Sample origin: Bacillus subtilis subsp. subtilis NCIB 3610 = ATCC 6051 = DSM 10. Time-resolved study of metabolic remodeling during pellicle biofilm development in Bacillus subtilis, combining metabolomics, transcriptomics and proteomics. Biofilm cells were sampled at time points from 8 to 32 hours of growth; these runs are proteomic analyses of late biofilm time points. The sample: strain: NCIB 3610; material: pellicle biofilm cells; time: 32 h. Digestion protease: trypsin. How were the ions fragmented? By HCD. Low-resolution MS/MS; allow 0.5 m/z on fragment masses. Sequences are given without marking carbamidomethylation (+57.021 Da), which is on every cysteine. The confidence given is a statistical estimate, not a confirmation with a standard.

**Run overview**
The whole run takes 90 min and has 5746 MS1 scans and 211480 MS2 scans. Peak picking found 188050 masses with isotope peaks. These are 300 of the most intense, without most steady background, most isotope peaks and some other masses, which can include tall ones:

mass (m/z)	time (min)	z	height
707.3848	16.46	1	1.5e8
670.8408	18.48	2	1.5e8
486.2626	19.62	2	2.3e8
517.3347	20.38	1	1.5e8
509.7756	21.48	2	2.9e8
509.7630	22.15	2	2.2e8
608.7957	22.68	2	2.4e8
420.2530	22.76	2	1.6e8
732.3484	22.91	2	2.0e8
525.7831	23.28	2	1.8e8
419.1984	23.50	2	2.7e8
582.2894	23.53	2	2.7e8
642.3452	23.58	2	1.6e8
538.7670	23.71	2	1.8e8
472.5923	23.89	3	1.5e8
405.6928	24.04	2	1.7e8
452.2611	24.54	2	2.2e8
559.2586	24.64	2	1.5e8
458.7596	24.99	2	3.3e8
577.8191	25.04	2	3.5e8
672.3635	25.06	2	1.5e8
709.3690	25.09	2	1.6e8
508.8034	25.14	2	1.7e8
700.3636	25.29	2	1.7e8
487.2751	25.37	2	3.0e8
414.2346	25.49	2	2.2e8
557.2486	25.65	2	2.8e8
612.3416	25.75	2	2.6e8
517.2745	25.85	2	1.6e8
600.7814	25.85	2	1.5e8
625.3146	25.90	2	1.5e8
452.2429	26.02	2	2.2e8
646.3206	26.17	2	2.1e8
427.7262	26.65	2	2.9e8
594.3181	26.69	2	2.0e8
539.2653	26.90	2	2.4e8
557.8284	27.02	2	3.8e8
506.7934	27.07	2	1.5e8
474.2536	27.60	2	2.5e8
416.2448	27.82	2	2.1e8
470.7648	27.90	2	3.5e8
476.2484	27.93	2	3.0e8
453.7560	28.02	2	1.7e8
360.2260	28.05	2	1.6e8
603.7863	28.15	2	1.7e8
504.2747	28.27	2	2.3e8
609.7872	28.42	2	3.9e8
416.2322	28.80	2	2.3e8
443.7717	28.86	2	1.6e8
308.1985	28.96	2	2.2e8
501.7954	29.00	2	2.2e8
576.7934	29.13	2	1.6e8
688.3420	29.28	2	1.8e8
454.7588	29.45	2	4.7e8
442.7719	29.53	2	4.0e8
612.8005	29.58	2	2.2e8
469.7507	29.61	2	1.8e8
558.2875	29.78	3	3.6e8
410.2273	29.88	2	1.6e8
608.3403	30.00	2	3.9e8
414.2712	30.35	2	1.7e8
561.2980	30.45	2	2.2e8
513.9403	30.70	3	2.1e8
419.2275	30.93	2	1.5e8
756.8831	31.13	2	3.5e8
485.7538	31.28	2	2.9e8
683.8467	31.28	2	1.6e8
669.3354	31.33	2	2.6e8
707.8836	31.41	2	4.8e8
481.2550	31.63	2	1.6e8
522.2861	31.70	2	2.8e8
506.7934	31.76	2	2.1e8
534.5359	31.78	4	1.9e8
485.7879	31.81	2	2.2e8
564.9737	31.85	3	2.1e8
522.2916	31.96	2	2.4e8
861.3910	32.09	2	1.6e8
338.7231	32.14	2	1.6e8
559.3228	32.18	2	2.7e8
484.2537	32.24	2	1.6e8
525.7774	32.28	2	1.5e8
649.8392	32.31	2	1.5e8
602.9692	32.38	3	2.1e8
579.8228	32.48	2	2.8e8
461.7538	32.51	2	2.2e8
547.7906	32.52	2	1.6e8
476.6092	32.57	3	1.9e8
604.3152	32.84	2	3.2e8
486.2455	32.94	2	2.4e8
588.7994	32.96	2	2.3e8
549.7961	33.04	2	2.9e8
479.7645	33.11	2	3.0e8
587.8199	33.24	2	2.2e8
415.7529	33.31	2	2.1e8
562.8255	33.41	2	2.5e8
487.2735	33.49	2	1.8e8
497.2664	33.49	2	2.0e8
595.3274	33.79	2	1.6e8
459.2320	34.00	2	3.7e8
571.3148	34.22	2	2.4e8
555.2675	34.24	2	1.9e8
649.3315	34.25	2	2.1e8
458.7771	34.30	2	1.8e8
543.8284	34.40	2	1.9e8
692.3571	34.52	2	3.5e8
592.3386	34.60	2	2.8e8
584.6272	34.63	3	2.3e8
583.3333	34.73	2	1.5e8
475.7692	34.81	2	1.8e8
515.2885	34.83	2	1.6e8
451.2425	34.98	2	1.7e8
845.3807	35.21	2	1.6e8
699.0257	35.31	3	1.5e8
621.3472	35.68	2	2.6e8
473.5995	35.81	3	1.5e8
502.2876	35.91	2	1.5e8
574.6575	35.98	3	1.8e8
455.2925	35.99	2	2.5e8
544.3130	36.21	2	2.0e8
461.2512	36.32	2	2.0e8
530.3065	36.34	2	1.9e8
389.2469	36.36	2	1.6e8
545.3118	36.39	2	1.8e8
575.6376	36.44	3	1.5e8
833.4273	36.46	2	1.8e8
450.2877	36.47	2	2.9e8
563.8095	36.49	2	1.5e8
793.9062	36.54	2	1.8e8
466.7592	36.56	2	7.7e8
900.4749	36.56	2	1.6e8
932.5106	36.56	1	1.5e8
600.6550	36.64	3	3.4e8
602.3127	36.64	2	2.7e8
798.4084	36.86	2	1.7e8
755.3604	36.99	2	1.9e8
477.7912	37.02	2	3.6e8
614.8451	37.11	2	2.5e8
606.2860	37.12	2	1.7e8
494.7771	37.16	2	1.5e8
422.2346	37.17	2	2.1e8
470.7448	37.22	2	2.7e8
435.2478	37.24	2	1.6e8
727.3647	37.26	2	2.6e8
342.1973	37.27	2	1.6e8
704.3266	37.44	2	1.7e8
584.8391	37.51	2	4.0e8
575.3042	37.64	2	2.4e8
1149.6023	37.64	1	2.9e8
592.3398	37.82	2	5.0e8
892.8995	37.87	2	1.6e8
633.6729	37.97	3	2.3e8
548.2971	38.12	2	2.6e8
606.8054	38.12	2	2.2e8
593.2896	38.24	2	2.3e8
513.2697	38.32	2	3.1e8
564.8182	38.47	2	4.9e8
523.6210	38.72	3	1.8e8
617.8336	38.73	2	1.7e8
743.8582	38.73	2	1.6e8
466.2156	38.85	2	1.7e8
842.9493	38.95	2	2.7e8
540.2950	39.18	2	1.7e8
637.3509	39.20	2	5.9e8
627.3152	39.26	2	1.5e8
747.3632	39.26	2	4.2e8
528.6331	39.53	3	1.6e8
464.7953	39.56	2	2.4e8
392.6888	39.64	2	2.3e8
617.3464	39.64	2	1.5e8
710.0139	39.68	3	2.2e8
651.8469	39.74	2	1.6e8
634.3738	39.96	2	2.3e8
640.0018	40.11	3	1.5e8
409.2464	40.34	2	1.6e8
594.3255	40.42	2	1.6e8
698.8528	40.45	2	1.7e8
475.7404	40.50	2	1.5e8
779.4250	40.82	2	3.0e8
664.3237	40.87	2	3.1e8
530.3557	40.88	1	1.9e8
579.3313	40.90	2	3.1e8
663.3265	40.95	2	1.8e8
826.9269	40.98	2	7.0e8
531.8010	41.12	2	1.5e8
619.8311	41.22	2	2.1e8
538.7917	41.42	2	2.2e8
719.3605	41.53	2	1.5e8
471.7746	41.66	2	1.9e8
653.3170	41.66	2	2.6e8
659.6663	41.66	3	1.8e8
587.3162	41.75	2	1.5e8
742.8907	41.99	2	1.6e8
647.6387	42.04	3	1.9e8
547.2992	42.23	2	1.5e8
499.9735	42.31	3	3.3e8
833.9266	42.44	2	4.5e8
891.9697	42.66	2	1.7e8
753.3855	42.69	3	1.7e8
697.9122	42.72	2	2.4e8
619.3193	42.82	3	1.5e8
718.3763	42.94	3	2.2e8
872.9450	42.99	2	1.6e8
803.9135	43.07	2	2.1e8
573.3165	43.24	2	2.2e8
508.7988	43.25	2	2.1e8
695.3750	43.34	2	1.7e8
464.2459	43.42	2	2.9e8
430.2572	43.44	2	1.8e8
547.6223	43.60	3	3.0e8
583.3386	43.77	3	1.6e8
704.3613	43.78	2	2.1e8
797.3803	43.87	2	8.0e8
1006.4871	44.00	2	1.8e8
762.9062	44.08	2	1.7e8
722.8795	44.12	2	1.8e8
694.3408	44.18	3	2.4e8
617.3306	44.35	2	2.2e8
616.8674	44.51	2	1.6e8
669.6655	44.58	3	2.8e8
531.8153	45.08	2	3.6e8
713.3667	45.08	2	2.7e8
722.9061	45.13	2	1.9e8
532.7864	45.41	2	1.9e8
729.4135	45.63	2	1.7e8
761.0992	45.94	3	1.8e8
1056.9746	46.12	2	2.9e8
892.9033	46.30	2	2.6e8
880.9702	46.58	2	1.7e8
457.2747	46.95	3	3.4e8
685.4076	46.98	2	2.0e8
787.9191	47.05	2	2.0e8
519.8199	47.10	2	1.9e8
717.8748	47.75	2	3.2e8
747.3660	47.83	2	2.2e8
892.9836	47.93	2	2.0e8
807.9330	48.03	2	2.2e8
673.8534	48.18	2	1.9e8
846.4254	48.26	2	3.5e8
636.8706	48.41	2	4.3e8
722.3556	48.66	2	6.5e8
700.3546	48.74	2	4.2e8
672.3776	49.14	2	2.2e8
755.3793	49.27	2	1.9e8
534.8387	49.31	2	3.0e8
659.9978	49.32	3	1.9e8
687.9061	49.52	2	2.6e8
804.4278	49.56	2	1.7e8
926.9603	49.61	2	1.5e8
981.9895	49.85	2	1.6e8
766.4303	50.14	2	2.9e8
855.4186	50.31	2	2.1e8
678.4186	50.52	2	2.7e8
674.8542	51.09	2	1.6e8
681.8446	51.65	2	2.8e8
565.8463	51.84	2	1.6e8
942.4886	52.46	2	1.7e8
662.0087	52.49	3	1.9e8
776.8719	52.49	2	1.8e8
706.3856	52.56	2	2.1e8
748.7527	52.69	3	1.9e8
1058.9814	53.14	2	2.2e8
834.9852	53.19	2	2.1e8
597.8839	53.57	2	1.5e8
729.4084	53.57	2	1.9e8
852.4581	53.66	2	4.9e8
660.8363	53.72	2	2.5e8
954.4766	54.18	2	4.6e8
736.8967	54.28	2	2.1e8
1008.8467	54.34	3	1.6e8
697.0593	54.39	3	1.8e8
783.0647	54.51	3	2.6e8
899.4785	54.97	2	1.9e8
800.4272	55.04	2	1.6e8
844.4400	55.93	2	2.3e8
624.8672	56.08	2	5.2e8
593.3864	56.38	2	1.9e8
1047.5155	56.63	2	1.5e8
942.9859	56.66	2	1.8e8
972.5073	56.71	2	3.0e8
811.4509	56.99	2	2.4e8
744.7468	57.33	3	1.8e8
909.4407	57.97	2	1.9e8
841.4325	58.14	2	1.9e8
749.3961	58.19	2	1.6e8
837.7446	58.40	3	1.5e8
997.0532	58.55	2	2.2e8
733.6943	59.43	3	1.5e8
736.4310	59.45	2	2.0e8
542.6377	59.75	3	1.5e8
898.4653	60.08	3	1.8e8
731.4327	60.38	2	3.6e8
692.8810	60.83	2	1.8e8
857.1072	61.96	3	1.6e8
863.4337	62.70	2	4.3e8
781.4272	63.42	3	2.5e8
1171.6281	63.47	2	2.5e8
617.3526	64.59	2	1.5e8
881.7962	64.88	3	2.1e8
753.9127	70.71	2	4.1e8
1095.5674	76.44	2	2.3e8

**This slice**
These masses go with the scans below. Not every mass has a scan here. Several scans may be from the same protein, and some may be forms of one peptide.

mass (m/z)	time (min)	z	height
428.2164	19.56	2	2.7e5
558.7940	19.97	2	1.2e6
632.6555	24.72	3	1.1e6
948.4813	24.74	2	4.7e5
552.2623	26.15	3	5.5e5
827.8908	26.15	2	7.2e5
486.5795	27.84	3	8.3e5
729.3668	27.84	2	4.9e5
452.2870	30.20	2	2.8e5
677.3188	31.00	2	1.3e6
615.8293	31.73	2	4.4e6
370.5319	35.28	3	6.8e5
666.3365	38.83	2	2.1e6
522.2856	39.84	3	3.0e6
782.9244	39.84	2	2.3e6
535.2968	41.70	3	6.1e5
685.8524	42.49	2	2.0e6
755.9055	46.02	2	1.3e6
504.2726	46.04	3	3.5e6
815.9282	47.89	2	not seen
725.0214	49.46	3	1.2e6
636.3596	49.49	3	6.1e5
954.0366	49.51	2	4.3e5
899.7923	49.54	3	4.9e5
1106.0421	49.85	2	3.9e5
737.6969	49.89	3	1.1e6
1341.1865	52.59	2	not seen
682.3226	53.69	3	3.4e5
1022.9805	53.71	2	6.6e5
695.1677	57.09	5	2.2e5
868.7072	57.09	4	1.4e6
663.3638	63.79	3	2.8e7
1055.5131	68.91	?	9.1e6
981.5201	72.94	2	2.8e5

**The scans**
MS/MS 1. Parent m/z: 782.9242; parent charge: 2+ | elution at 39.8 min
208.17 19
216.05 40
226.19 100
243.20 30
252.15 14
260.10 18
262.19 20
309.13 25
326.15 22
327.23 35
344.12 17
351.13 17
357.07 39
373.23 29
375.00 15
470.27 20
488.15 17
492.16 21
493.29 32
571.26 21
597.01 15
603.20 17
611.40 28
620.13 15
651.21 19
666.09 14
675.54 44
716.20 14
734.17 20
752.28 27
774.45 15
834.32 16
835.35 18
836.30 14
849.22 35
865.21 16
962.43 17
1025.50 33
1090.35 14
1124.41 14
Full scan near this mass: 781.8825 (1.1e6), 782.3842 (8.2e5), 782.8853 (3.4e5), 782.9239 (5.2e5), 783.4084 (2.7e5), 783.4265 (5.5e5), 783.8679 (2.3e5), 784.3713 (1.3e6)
Call: TNKPVCLTYDLIK [confident]
Protein: Iron(3+)-hydroxamate import ATP-binding protein FhuC (fhuC, P49938)
Peak annotations: b(2) 216.05, y(2)-NH3 243.20, y(2) 260.10, b(3)-H2O 326.15, b(3) 344.12, y(3) 373.23, y(4)-H2O 470.27, y(4) 488.15, y(10)^2 611.40, y(5) 651.21, y(11)^2 675.54, y(6) 752.28, y(8) 1025.50, y(9) 1124.41

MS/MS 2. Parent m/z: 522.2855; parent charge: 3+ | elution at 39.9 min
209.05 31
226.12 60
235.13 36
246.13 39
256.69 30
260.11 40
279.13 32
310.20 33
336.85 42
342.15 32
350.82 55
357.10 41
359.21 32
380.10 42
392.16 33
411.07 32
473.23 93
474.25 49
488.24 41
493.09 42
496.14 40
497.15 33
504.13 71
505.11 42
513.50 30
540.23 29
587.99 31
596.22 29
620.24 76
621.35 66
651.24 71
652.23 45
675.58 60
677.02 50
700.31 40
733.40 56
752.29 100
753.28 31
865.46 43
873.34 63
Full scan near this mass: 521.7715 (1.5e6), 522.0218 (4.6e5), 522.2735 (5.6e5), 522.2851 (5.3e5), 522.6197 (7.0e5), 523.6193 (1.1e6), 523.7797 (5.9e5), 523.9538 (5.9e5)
The same neutral mass as scan 1, at another charge and at about the same time. Recurring here: that scan's y(2), y(4), y(5), y(6) and y(11)^2.
Call: TNKPVCLTYDLIK [confident]
Protein: Iron(3+)-hydroxamate import ATP-binding protein FhuC (fhuC, P49938)
Peak annotations: y(2) 260.11, b(6)^2 350.82, y(4) 488.24, y(8)^2 513.50, b(5) 540.23, y(5) 651.24, y(11)^2 675.58, b(6) 700.31, y(6) 752.29, y(6) M+1 753.28, y(7) 865.46

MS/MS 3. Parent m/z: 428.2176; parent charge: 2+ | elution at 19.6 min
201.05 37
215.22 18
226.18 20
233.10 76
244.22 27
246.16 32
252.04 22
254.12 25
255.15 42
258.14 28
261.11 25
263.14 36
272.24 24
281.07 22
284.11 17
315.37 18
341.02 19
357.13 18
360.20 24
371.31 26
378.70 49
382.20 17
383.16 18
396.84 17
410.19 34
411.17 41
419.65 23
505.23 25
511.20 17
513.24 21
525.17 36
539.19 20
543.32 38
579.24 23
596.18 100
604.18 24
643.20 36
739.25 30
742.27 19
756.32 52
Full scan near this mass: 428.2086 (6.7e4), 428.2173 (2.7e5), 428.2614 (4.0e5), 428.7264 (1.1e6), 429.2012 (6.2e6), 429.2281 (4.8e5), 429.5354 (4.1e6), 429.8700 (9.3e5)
Call: no reliable match

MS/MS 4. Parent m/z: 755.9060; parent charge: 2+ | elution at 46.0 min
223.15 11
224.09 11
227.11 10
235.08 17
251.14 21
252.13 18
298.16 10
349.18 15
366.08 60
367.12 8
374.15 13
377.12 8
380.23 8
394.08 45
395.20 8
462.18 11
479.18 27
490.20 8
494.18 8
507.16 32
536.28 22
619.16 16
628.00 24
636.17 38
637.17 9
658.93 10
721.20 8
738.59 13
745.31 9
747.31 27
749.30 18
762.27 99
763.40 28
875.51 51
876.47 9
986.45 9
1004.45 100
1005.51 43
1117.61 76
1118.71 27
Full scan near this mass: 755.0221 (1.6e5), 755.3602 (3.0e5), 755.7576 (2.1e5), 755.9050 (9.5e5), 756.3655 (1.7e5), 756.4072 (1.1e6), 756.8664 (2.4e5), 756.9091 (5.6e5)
Call: AANHLEIPEFLTR [confident]
Protein: Uncharacterized protein YkrK (ykrK, O31656)
Peak annotations: a(4) 366.08, b(4)-NH3 377.12, b(4) 394.08, b(4) M+1 395.20, a(5) 479.18, b(5)-NH3 490.20, b(5) 507.16, y(4) 536.28, b(6)-NH3 619.16, y(10)^2 628.00, b(6) 636.17, b(6) M+1 637.17, a(7) 721.20, y(6)-NH3 745.31, b(7) 749.30, y(6) 762.27, y(6) M+1 763.40, y(7) 875.51, y(7) M+1 876.47, y(8)-H2O 986.45, y(8) 1004.45, y(8) M+1 1005.51, y(9) 1117.61, y(9) M+1 1118.71

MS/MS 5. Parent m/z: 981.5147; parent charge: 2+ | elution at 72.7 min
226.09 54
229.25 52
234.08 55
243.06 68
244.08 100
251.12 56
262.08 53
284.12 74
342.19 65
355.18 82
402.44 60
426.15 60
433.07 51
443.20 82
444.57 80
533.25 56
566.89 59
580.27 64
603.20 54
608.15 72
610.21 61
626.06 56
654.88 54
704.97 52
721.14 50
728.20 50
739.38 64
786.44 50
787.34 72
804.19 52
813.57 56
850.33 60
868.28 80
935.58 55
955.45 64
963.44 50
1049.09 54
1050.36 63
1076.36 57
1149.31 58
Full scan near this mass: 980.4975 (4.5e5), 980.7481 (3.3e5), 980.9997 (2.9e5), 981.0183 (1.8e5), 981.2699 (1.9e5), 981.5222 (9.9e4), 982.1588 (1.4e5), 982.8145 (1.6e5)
Call: no reliable match

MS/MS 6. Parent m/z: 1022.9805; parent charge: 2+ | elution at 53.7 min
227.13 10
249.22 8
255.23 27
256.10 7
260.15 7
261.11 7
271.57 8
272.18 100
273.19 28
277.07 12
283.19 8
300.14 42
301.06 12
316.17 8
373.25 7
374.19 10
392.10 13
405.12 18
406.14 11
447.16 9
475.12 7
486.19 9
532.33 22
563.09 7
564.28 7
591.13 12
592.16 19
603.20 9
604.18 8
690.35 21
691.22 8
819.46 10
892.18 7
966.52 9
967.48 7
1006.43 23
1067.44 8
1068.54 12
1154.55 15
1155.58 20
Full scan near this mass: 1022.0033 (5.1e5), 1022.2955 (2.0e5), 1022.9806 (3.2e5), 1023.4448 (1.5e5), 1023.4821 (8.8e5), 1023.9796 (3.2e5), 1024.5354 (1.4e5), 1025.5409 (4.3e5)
Call: WIFEDAESTFESAGTNIK [confident]
Protein: Uncharacterized membrane protein YvbJ (yvbJ, O32247)
Peak annotations: y(2) 260.15, a(2) 272.18, b(2)-NH3 283.19, b(2) 300.14, y(3) 374.19, b(3) 447.16, y(5) 532.33, y(6) 603.20, y(7) 690.35, y(8) 819.46, y(9) 966.52, y(10) 1067.44, y(11) 1154.55

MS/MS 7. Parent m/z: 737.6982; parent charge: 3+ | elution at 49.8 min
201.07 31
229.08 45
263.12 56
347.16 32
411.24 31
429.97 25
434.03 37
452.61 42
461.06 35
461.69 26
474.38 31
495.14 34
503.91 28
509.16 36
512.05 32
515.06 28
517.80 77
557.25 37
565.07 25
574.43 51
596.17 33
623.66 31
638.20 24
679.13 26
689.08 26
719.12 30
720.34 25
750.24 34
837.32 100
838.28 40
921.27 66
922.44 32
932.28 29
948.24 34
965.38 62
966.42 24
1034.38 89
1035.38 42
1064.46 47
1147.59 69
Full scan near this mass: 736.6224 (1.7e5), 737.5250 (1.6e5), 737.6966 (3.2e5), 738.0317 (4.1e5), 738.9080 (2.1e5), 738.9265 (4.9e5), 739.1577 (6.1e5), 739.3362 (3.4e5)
Call: GQGEHSPLDILVQSANMSAEK [confident]
Protein: Uncharacterized protein YkrK (ykrK, O31656)
Peak annotations: y(3) 347.16, y(4) 434.03, b(9)^2 461.06, b(5) 509.16, b(10)^2 517.80, y(5) 565.07, b(11)^2 574.43, b(6) 596.17, b(12)^2 623.66, y(6) or b(13)-H2O^2 679.13, y(7) 750.24, y(8) 837.32, y(8) M+1 838.28, b(9) 921.27, b(9) M+1 922.44, y(9) 965.38, y(9) M+1 966.42, b(10) 1034.38, b(10) M+1 1035.38, y(10) 1064.46, b(11) 1147.59

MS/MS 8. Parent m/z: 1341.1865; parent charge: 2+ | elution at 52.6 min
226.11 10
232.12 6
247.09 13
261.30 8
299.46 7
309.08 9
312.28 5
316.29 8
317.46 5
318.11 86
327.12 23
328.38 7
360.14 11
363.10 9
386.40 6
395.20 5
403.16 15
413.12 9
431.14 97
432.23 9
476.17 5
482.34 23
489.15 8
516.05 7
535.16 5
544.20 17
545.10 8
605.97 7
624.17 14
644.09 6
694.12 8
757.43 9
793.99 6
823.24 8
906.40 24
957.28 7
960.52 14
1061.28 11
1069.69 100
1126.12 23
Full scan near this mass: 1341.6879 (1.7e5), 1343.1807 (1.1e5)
Call: DMAILPQTPEAPSGLTVHELVSYGR [confident]
Protein: Iron(3+)-hydroxamate import ATP-binding protein FhuC (fhuC, P49938)
Peak annotations: y(2) 232.12, b(2) 247.09, b(3) 318.11, y(3) 395.20, a(4) 403.16, b(4)-H2O 413.12, b(4) 431.14, b(4) M+1 432.23, y(4) 482.34, b(5) 544.20, b(5) M+1 545.10, y(6) 694.12, y(7) 823.24, y(17)^2 906.40, y(18)^2 957.28, y(8) 960.52, y(20)^2 1069.69, y(21)^2 1126.12

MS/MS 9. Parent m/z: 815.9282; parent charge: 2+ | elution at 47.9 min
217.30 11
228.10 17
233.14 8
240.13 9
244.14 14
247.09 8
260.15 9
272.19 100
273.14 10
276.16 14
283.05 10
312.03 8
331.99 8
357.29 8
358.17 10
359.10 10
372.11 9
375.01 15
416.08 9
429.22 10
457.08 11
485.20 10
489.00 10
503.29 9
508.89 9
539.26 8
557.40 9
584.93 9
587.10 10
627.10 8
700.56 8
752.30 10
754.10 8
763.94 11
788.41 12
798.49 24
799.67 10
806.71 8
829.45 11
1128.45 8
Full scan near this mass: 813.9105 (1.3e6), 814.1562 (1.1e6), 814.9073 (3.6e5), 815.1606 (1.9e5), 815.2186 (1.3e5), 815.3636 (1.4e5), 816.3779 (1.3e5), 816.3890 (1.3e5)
Call: QVFQIDAEIVTDPR [confident]
Protein: Iron(3+)-hydroxamate import ATP-binding protein FhuC (fhuC, P49938)
Peak annotations: b(2) 228.10, y(2) 272.19, b(3)-NH3 358.17, b(4)-H2O 485.20, b(4) 503.29, y(6) 700.56, y(7) 829.45, y(10) 1128.45

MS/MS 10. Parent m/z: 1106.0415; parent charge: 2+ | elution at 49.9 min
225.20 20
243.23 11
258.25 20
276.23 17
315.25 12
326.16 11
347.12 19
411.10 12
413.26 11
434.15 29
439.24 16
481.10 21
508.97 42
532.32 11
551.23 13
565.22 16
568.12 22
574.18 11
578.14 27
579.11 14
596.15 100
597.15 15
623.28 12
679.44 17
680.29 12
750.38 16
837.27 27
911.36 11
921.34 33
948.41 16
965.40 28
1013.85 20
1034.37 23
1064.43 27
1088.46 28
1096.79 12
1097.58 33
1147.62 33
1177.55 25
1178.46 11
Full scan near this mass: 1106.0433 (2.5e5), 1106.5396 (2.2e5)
Same neutral mass as scan 7, at another charge and at about the same time. The peaks in common include scan 7's b(11)^2, y(3), y(4), y(5), y(7), y(8), y(9) and y(10).
Call: GQGEHSPLDILVQSANMSAEK [confident]
Protein: Uncharacterized protein YkrK (ykrK, O31656)
Peak annotations: y(2) 276.23, y(3) 347.12, y(4) 434.15, a(5) 481.10, b(5) or b(10)-H2O^2 508.97, y(5) 565.22, a(6) 568.12, b(11)^2 574.18, b(6)-H2O 578.14, b(6) 596.15, b(6) M+1 597.15, y(7) 750.38, y(8) 837.27, b(9) 921.34, y(9)-NH3 948.41, y(9) 965.40, b(10) 1034.37, y(10) 1064.43, precursor-H2O^2 1096.79, b(11) 1147.62, y(11) 1177.55, y(11) M+1 1178.46

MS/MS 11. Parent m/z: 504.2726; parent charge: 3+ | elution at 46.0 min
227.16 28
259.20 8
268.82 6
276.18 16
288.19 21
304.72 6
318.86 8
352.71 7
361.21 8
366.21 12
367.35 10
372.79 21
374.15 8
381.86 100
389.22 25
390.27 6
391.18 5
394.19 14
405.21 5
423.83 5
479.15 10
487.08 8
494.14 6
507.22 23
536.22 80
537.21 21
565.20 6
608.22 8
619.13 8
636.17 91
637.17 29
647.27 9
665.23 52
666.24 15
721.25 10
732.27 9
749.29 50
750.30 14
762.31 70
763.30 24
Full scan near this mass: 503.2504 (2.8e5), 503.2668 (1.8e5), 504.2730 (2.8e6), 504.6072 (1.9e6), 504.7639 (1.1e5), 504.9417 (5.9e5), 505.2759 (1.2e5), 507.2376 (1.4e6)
Same neutral mass as scan 4, in a different charge state and at about the same time. The peaks in common include scan 4's b(4), b(5), b(6), b(7), y(4) and y(6).
Call: AANHLEIPEFLTR [confident]
Protein: Uncharacterized protein YkrK (ykrK, O31656)
Peak annotations: y(4)^2 268.82, y(2) 276.18, b(6)^2 318.86, b(7)-H2O^2 366.21, y(6)-H2O^2 372.79, y(6)^2 381.86, y(3) 389.22, y(3) M+1 390.27, b(4) 394.19, b(8)^2 423.83, a(5) or b(9)-H2O^2 479.15, b(5) 507.22, y(4) 536.22, y(4) M+1 537.21, b(6) 636.17, b(6) M+1 637.17, y(5)-H2O 647.27, y(5) 665.23, y(5) M+1 666.24, b(7)-NH3 732.27, b(7) 749.29, b(7) M+1 750.30, y(6) 762.31, y(6) M+1 763.30

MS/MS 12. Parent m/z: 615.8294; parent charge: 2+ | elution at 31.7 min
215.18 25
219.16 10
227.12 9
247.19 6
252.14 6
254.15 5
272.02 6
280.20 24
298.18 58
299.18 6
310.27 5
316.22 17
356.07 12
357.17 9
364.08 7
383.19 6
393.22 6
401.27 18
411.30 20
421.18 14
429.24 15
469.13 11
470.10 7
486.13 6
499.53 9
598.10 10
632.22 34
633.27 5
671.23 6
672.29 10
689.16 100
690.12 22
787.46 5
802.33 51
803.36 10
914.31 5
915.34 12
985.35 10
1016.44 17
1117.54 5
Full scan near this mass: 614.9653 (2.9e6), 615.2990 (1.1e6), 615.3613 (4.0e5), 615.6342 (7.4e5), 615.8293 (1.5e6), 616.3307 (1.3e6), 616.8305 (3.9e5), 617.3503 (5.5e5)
Call: ITTLIGPNGCGK [confident]
Protein: Iron(3+)-hydroxamate import ATP-binding protein FhuC (fhuC, P49938)
Peak annotations: b(2) 215.18, b(3)-H2O 298.18, b(3) 316.22, y(3) 364.08, a(4) 401.27, b(4)-H2O 411.30, y(4) 421.18, b(4) 429.24, y(6) 632.22, y(6) M+1 633.27, y(7)-H2O 671.23, y(7)-NH3 672.29, y(7) 689.16, y(7) M+1 690.12, y(8) 802.33, y(8) M+1 803.36, y(9) 915.34, y(10) 1016.44, y(11) 1117.54

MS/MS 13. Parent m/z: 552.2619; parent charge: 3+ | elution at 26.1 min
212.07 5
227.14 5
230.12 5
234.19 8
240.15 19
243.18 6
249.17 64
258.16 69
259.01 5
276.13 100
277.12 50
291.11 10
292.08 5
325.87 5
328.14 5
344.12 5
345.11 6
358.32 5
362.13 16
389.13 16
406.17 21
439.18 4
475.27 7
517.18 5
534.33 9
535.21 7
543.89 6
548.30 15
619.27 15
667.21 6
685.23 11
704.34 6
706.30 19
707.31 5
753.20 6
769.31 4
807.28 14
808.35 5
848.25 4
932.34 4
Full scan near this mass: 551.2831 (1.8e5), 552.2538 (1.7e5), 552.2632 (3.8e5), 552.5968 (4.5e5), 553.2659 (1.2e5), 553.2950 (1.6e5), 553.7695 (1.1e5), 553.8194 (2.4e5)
Call: NDKPETYTSAWAGSK [confident]
Protein: Uncharacterized membrane protein YvbJ (yvbJ, O32247)
Peak annotations: b(2)-H2O 212.07, b(2) 230.12, y(2) 234.19, y(3) 291.11, y(4)-H2O 344.12, y(4) 362.13, b(8)^2 475.27, y(5) 548.30, y(6) 619.27, b(6)-H2O 667.21, b(6) 685.23, y(13)-H2O^2 704.34, y(7) 706.30, y(7) M+1 707.31, y(8) 807.28, y(8) M+1 808.35, b(7) 848.25, b(8)-NH3 932.34

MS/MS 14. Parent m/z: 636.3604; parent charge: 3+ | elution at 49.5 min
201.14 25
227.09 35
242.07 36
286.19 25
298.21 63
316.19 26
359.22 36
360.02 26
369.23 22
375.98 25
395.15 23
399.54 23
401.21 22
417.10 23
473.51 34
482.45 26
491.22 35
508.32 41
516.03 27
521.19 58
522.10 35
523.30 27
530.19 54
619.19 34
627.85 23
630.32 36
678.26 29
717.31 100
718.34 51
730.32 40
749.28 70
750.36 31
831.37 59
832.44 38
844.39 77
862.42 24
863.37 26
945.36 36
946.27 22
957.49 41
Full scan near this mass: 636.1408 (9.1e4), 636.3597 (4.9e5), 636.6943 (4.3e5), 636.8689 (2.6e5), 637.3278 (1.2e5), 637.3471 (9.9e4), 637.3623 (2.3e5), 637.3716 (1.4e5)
Call: SLHGIVAALTINPESSIGK [confident]
Protein: 3-hexulose-6-phosphate isomerase (hxlB, P42404)
Peak annotations: b(2) 201.14, y(7)^2 359.22, b(4) 395.15, b(10)^2 482.45, y(5) 491.22, b(5) 508.32, precursor-H2O^3 630.32, b(7) 678.26, y(7) 717.31, y(7) M+1 718.34, b(8) 749.28, b(8) M+1 750.36, y(8) 831.37, y(8) M+1 832.44, b(9) 862.42

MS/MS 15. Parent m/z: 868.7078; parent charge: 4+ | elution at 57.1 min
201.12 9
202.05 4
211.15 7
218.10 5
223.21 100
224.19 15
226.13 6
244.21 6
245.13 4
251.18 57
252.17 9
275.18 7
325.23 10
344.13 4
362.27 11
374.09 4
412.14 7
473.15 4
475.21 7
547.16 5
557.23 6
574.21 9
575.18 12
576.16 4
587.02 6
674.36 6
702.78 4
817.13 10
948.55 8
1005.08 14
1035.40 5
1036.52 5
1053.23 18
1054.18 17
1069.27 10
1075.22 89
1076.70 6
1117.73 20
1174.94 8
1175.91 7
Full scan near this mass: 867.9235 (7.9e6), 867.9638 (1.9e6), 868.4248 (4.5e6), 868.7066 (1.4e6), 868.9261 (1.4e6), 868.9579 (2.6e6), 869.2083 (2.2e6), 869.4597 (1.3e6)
Call: HIPLNSYVSLDKPIFDEESDRTLLDVISGAK [probable]
Protein: a variant or close relative of RNA polymerase sigma-H factor (sigH, P17869)
Peak annotations: y(2)-NH3 201.12, y(2) 218.10, a(2) 223.21, b(2) 251.18, y(3) 275.18, y(4)-H2O 344.13, y(4) 362.27, y(5) 475.21, y(6) 574.21, b(5) 575.18, b(5) M+1 576.16, y(11)^2 587.02, y(15)^2 817.13, y(19)^2 1053.23, y(21)^2 1174.94

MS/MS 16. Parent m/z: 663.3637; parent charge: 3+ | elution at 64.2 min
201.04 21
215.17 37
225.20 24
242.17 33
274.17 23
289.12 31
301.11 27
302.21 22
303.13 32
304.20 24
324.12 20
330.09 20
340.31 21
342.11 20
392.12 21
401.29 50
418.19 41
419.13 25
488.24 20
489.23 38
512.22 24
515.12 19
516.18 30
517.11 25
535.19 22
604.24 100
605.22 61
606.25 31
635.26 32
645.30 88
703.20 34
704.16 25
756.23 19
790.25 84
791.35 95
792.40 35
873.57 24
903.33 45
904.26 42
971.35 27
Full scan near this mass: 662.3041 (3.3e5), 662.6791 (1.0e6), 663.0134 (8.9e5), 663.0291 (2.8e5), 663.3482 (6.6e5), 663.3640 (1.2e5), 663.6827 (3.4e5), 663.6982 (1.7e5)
Call: unidentified

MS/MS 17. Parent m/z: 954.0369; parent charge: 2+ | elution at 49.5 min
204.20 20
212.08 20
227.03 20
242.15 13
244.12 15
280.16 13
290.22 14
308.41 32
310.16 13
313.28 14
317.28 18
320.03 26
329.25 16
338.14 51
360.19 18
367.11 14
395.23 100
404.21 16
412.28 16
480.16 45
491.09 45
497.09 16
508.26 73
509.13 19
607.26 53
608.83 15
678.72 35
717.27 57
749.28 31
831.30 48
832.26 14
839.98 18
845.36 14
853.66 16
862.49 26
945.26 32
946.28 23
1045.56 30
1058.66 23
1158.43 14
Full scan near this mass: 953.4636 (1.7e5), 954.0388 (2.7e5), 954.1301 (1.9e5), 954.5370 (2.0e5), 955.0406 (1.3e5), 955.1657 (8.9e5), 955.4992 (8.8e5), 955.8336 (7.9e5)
Same neutral mass as scan 14, at another charge and at about the same time. Recurring here: scan 14's b(4), b(5), b(8), b(9), y(5), y(7) and y(8).
Call: SLHGIVAALTINPESSIGK [confident]
Protein: 3-hexulose-6-phosphate isomerase (hxlB, P42404)
Peak annotations: y(2) 204.20, a(3) 310.16, y(3) 317.28, b(3)-H2O 320.03, b(3) 338.14, a(4) 367.11, b(4) 395.23, y(4) 404.21, y(5) 491.09, b(5) 508.26, b(5) M+1 509.13, b(6) 607.26, y(7) 717.27, b(8) 749.28, y(8) 831.30, y(8) M+1 832.26, b(9) 862.49, precursor-H2O^2 945.26, y(10) 1045.56, b(11)-H2O 1058.66, y(11) 1158.43

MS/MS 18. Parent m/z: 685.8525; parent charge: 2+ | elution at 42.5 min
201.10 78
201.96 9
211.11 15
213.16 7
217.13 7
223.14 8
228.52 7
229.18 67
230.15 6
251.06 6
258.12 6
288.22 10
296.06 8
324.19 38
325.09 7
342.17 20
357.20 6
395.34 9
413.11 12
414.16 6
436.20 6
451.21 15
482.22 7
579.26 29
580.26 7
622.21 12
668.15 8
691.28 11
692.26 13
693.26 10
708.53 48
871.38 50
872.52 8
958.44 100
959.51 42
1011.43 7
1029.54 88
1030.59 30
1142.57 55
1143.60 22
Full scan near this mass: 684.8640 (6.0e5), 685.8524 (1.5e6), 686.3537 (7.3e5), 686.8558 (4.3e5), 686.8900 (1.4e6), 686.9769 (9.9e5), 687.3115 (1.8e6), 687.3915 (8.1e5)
Call: EVLASYEQYLR [confident]
Protein: Uncharacterized protein YpoC (ypoC, P39789)
Peak annotations: a(2) 201.10, b(2)-H2O 211.11, b(2) 229.18, y(2) 288.22, b(3)-H2O 324.19, b(3) 342.17, b(4)-H2O 395.34, b(4) 413.11, y(6)^2 436.20, y(3) 451.21, b(5)-H2O 482.22, y(4) 579.26, y(4) M+1 580.26, y(5)-NH3 691.28, y(5) 708.53, y(6) 871.38, y(6) M+1 872.52, y(7) 958.44, y(7) M+1 959.51, y(8)-H2O 1011.43, y(8) 1029.54, y(8) M+1 1030.59, y(9) 1142.57, y(9) M+1 1143.60

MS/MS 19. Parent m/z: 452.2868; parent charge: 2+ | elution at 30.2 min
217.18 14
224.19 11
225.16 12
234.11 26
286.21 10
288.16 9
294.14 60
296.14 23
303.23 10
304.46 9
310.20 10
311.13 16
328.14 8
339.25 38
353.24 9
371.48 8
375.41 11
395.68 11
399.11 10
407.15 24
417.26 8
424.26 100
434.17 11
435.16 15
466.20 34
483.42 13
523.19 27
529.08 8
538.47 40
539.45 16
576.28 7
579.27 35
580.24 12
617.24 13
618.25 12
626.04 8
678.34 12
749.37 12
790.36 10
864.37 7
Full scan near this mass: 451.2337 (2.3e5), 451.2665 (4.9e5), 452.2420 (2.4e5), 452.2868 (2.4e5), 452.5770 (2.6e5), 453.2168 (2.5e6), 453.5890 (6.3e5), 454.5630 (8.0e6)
Call: none found

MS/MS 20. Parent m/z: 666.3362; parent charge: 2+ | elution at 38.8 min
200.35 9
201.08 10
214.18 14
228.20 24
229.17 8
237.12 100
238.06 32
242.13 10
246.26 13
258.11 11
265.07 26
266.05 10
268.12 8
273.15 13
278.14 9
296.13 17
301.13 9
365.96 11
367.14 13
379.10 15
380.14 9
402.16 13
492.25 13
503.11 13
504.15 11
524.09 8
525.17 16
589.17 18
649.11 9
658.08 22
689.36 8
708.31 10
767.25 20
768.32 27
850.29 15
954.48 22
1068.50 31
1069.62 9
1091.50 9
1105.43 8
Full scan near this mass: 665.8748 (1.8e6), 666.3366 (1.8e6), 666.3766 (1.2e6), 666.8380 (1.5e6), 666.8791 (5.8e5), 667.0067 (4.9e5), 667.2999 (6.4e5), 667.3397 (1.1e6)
Call: TYNWTYTGVVK [confident]
Protein: Uncharacterized membrane protein YvbJ (yvbJ, O32247)
Peak annotations: y(2)-H2O 228.20, a(2) 237.12, y(2) 246.26, b(2) 265.07, b(3) 379.10, y(4) 402.16, y(5) 503.11, b(5)-NH3 649.11, precursor-NH3^2 658.08, y(7) 767.25, b(9)-H2O 1068.50, b(9)-H2O M+1 1069.62

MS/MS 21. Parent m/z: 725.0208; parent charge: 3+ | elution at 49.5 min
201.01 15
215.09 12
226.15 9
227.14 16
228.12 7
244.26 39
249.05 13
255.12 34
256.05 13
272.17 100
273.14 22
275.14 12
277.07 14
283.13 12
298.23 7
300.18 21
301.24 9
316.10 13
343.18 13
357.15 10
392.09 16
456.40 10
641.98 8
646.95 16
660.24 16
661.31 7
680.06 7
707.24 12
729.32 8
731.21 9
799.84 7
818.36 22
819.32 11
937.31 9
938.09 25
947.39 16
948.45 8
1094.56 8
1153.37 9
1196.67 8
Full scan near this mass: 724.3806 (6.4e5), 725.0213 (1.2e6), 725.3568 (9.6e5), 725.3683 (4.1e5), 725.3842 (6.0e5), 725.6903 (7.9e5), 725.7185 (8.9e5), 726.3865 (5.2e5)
Compared with scan 6, this peptide measures about 128.09 Da heavier. The peaks in common include that scan's b(2). Shifted by that mass: that scan's y(5) to 660.24 (y(6) here), y(6) to 731.21 (y(7) here), y(7) to 818.36 (y(8) here), y(8) to 947.39 (y(9) here), y(9) to 1094.56 (y(10) here).
Call: WIFEDAESTFESAGTNIKK [confident]
Protein: Uncharacterized membrane protein YvbJ (yvbJ, O32247)
Peak annotations: a(2) 272.17, y(2) 275.14, b(2) 300.18, y(12)^2 641.98, y(6) 660.24, y(6) M+1 661.31, y(7) 731.21, y(15)^2 799.84, y(8) 818.36, y(8) M+1 819.32, y(17)^2 937.31, y(9) 947.39, y(9) M+1 948.45, y(10) 1094.56

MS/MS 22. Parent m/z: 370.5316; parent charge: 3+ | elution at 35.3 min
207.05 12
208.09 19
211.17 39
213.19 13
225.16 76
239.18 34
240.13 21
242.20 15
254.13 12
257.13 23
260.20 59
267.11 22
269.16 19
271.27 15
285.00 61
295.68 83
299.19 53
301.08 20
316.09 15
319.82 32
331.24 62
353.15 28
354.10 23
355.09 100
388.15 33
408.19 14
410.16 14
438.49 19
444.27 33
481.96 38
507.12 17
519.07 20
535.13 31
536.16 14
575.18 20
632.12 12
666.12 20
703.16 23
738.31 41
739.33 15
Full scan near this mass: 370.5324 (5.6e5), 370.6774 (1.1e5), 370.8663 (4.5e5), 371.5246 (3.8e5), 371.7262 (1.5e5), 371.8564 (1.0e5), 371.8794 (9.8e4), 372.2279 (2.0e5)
Call: FSHYMIALK [confident]
Protein: Iron(3+)-hydroxamate import ATP-binding protein FhuC (fhuC, P49938)
Peak annotations: a(2) 207.05, y(2) 260.20, y(3) 331.24, y(7)^2 438.49, y(4) 444.27, y(8)^2 or b(8)^2 481.96, b(4) 535.13, b(4) M+1 536.16, y(5) 575.18, b(5) 666.12, y(6) 738.31, y(6) M+1 739.33

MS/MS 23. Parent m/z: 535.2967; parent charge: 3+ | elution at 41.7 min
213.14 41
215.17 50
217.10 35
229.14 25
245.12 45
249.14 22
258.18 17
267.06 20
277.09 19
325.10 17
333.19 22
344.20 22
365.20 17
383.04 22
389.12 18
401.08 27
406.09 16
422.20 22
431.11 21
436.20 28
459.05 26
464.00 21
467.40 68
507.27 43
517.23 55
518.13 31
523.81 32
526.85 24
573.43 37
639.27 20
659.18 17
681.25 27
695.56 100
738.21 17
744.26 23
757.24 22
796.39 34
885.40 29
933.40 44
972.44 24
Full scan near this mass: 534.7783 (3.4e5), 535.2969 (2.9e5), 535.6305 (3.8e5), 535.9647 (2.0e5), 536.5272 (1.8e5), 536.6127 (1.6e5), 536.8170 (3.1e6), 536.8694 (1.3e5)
Call: TILMVIHDLNHAAR [confident]
Protein: Iron(3+)-hydroxamate import ATP-binding protein FhuC (fhuC, P49938)
Peak annotations: b(2) 215.17, y(2)-NH3 229.14, y(4)-H2O 436.20, y(12)^3 464.00, y(8)^2 467.40, y(9)^2 523.81, y(10)^2 573.43, y(11)^2 639.27, y(6) 681.25, y(12)^2 695.56, y(7) 796.39, y(8) 933.40

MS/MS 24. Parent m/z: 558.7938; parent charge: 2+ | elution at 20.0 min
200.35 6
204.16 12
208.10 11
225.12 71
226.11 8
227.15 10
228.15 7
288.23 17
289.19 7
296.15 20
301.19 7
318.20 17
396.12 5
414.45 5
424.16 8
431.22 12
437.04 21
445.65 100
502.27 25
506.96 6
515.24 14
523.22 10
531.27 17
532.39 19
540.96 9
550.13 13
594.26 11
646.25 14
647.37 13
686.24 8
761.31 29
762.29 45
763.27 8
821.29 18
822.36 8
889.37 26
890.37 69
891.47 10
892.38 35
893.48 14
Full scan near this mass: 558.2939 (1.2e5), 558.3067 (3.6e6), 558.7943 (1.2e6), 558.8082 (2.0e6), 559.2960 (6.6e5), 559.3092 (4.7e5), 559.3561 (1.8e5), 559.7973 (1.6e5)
Call: SHAGAVYLNGK [confident]
Protein: Iron(3+)-hydroxamate import ATP-binding protein FhuC (fhuC, P49938)
Peak annotations: y(2) 204.16, b(2) 225.12, b(3) 296.15, y(3)-NH3 301.19, y(3) 318.20, a(5) 396.12, b(5) 424.16, y(4) 431.22, y(10)^2 515.24, b(6) 523.22, y(5) 594.26, b(7) 686.24, y(8) 821.29, y(8) M+1 822.36, y(9) 892.38, y(9) M+1 893.48

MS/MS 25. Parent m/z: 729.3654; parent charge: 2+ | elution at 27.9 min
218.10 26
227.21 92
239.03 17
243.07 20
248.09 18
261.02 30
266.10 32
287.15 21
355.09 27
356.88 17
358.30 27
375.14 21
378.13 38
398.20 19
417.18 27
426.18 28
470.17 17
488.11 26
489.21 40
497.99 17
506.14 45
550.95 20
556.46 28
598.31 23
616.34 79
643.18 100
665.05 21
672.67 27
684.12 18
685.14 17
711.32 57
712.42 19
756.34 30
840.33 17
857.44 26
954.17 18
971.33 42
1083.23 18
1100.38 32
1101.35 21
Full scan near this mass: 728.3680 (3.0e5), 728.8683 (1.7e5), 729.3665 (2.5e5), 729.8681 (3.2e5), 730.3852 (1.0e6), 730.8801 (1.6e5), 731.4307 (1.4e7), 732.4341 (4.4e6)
Call: LIMENTLHQCAK [confident]
Protein: RsbT co-antagonist protein RsbRC (rsbRC, O31856)
Peak annotations: y(2) 218.10, b(2) 227.21, b(3) 358.30, y(3) 378.13, y(4)-H2O 488.11, y(4)-NH3 489.21, y(4) 506.14, y(9)^2 550.95, y(10)^2 616.34, y(5) 643.18, y(6) 756.34, y(7)-NH3 840.33, y(7) 857.44, y(8) 971.33, y(9) 1100.38, y(9) M+1 1101.35

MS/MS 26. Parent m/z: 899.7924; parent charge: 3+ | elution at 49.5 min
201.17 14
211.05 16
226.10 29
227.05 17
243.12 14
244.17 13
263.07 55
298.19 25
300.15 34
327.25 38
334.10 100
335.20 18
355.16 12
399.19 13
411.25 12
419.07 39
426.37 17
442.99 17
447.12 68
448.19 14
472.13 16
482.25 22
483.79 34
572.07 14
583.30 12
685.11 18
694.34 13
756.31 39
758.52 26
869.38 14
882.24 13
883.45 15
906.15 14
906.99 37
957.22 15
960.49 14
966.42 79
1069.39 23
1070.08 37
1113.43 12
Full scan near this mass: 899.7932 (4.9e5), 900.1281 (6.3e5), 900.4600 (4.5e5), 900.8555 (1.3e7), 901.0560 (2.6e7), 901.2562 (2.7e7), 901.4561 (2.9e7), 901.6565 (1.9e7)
Compared with scan 8, the neutral mass is about 16.00 Da heavier. Recurring here: scan 8's y(4), y(6), y(8), y(18)^2 and y(20)^2. Shifted by that mass: that scan's b(2) to 263.07, b(3) to 334.10, b(4) to 447.12.
Call: DM[Oxidation]AILPQTPEAPSGLTVHELVSYGR [probable]
Protein: Iron(3+)-hydroxamate import ATP-binding protein FhuC (fhuC, P49938)
Peak annotations: b(2) 263.07, b(3) 334.10, b(4) 447.12, b(4) M+1 448.19, y(4) 482.25, y(6) 694.34, b(17)^2 or b(8)-NH3 869.38, y(18)^2 957.22, y(8) 960.49, b(9)-NH3 966.42, y(20)^2 1069.39

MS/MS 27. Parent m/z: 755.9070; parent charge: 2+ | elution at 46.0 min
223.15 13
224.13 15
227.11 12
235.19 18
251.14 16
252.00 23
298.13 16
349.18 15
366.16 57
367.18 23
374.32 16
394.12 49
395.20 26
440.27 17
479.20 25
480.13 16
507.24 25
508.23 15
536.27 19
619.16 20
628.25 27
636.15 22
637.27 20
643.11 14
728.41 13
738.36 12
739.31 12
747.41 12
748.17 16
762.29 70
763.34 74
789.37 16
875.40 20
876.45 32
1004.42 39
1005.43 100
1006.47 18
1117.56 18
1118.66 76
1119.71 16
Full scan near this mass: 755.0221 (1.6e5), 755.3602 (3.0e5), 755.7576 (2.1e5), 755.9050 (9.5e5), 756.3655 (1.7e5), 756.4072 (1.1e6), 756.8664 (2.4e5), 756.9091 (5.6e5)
Same precursor as scan 4 and at about the same time. Recurring here: that scan's b(5), b(6), y(4), y(6), y(7), y(8), y(9) and y(10)^2.
Call: AANHLEIPEFLTR [confident]
Protein: Uncharacterized protein YkrK (ykrK, O31656)
Peak annotations: a(4) 366.16, b(4) 394.12, a(5) 479.20, b(5) 507.24, y(4) 536.27, y(10)^2 628.25, b(6) 636.15, y(6) 762.29, y(7) 875.40, y(8) 1004.42, y(9) 1117.56

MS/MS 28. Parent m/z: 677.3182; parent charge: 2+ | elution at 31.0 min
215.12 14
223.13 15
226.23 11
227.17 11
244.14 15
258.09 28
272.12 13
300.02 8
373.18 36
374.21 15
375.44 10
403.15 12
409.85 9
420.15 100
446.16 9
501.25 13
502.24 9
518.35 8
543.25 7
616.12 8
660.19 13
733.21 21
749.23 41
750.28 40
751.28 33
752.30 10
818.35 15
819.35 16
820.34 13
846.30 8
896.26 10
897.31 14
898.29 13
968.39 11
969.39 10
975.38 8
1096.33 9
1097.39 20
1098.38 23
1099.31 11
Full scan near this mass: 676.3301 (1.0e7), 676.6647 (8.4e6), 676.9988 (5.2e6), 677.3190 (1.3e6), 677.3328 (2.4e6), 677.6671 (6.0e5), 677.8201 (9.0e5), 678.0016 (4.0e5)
Call: SYQEISDELNR [probable]
Protein: RNA polymerase sigma-H factor (sigH, P17869)
Peak annotations: a(2) 223.13, y(2)-NH3 272.12, y(9)-H2O^2 543.25, y(6) 733.21, y(7) 846.30, y(8) 975.38

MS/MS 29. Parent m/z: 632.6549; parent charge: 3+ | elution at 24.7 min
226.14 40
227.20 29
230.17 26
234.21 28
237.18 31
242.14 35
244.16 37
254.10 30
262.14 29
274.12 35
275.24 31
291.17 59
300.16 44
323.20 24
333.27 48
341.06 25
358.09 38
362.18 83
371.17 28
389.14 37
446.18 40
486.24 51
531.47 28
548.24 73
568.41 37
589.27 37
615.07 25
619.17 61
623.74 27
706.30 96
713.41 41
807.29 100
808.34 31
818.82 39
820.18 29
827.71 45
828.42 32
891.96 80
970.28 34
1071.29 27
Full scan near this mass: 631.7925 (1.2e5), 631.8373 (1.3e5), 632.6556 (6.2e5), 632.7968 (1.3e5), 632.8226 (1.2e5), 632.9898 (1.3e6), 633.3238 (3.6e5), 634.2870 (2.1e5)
Compared with scan 13, the neutral mass is about 241.18 Da heavier. Recurring here: scan 13's y(2), y(3), y(4), y(5), y(6), y(7) and y(8).
Call: IKNDKPETYTSAWAGSK [confident]
Protein: Uncharacterized membrane protein YvbJ (yvbJ, O32247)
Peak annotations: y(2) 234.21, b(2) 242.14, y(3) 291.17, b(5)^2 300.16, y(4) 362.18, y(5) 548.24, y(6) 619.17, y(7) 706.30, y(13)^2 713.41, y(8) 807.29, y(8) M+1 808.34, y(15)^2 827.71, y(16)^2 891.96, y(9) 970.28

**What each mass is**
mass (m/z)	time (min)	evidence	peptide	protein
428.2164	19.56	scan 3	unlabelled	-
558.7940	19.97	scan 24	SHAGAVYLNGK	fhuC
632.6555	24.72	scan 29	IKNDKPETYTSAWAGSK	yvbJ
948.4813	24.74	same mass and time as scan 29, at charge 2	IKNDKPETYTSAWAGSK	yvbJ
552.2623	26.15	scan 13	NDKPETYTSAWAGSK	yvbJ
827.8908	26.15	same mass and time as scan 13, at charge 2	NDKPETYTSAWAGSK	yvbJ
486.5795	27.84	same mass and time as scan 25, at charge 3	LIMENTLHQCAK	rsbRC
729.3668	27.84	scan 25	LIMENTLHQCAK	rsbRC
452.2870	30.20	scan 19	unlabelled	-
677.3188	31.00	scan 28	SYQEISDELNR	sigH
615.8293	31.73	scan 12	ITTLIGPNGCGK	fhuC
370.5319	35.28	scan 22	FSHYMIALK	fhuC
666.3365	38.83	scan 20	TYNWTYTGVVK	yvbJ
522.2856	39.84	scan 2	TNKPVCLTYDLIK	fhuC
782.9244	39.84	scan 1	TNKPVCLTYDLIK	fhuC
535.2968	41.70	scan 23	TILMVIHDLNHAAR	fhuC
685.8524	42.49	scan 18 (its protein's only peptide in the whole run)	EVLASYEQYLR	ypoC (rests on one peptide)
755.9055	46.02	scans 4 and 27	AANHLEIPEFLTR	ykrK
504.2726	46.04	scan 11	AANHLEIPEFLTR	ykrK
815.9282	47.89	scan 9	QVFQIDAEIVTDPR	fhuC
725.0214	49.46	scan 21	WIFEDAESTFESAGTNIKK	yvbJ
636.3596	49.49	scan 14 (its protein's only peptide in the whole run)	SLHGIVAALTINPESSIGK	hxlB (rests on one peptide)
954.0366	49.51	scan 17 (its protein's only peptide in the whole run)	SLHGIVAALTINPESSIGK	hxlB (rests on one peptide)
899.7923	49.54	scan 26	DM[Oxidation]AILPQTPEAPSGLTVHELVSYGR	fhuC
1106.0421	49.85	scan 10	GQGEHSPLDILVQSANMSAEK	ykrK
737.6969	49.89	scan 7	GQGEHSPLDILVQSANMSAEK	ykrK
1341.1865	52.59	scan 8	DMAILPQTPEAPSGLTVHELVSYGR	fhuC
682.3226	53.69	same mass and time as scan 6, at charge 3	WIFEDAESTFESAGTNIK	yvbJ
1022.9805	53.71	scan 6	WIFEDAESTFESAGTNIK	yvbJ
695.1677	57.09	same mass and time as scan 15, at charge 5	HIPLNSYVSLDKPIFDEESDRTLLDVISGAK	a variant or close relative of sigH
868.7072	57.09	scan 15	HIPLNSYVSLDKPIFDEESDRTLLDVISGAK	a variant or close relative of sigH
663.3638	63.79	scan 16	unlabelled	-
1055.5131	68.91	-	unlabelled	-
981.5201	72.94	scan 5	unlabelled	-

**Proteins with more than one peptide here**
- Scans 1, 2, 8, 9, 12, 22, 23, 24 and 26: 7 peptides of Iron(3+)-hydroxamate import ATP-binding protein FhuC (fhuC, P49938). These scans cover residues 31-42, 55-65, 78-102, 192-214 and 235-261 of its 269 residues.
- Scans 4, 7, 10, 11 and 27: 2 peptides of Uncharacterized protein YkrK (ykrK, O31656). These scans cover residues 20-53 of its 233 residues.
- Scans 6, 13, 20, 21 and 29: 5 peptides of Uncharacterized membrane protein YvbJ (yvbJ, O32247). These scans cover residues 444-479 and 585-595 of its 605 residues.
- Scans 15 and 28: 2 peptides of RNA polymerase sigma-H factor (sigH, P17869) or of its close relatives.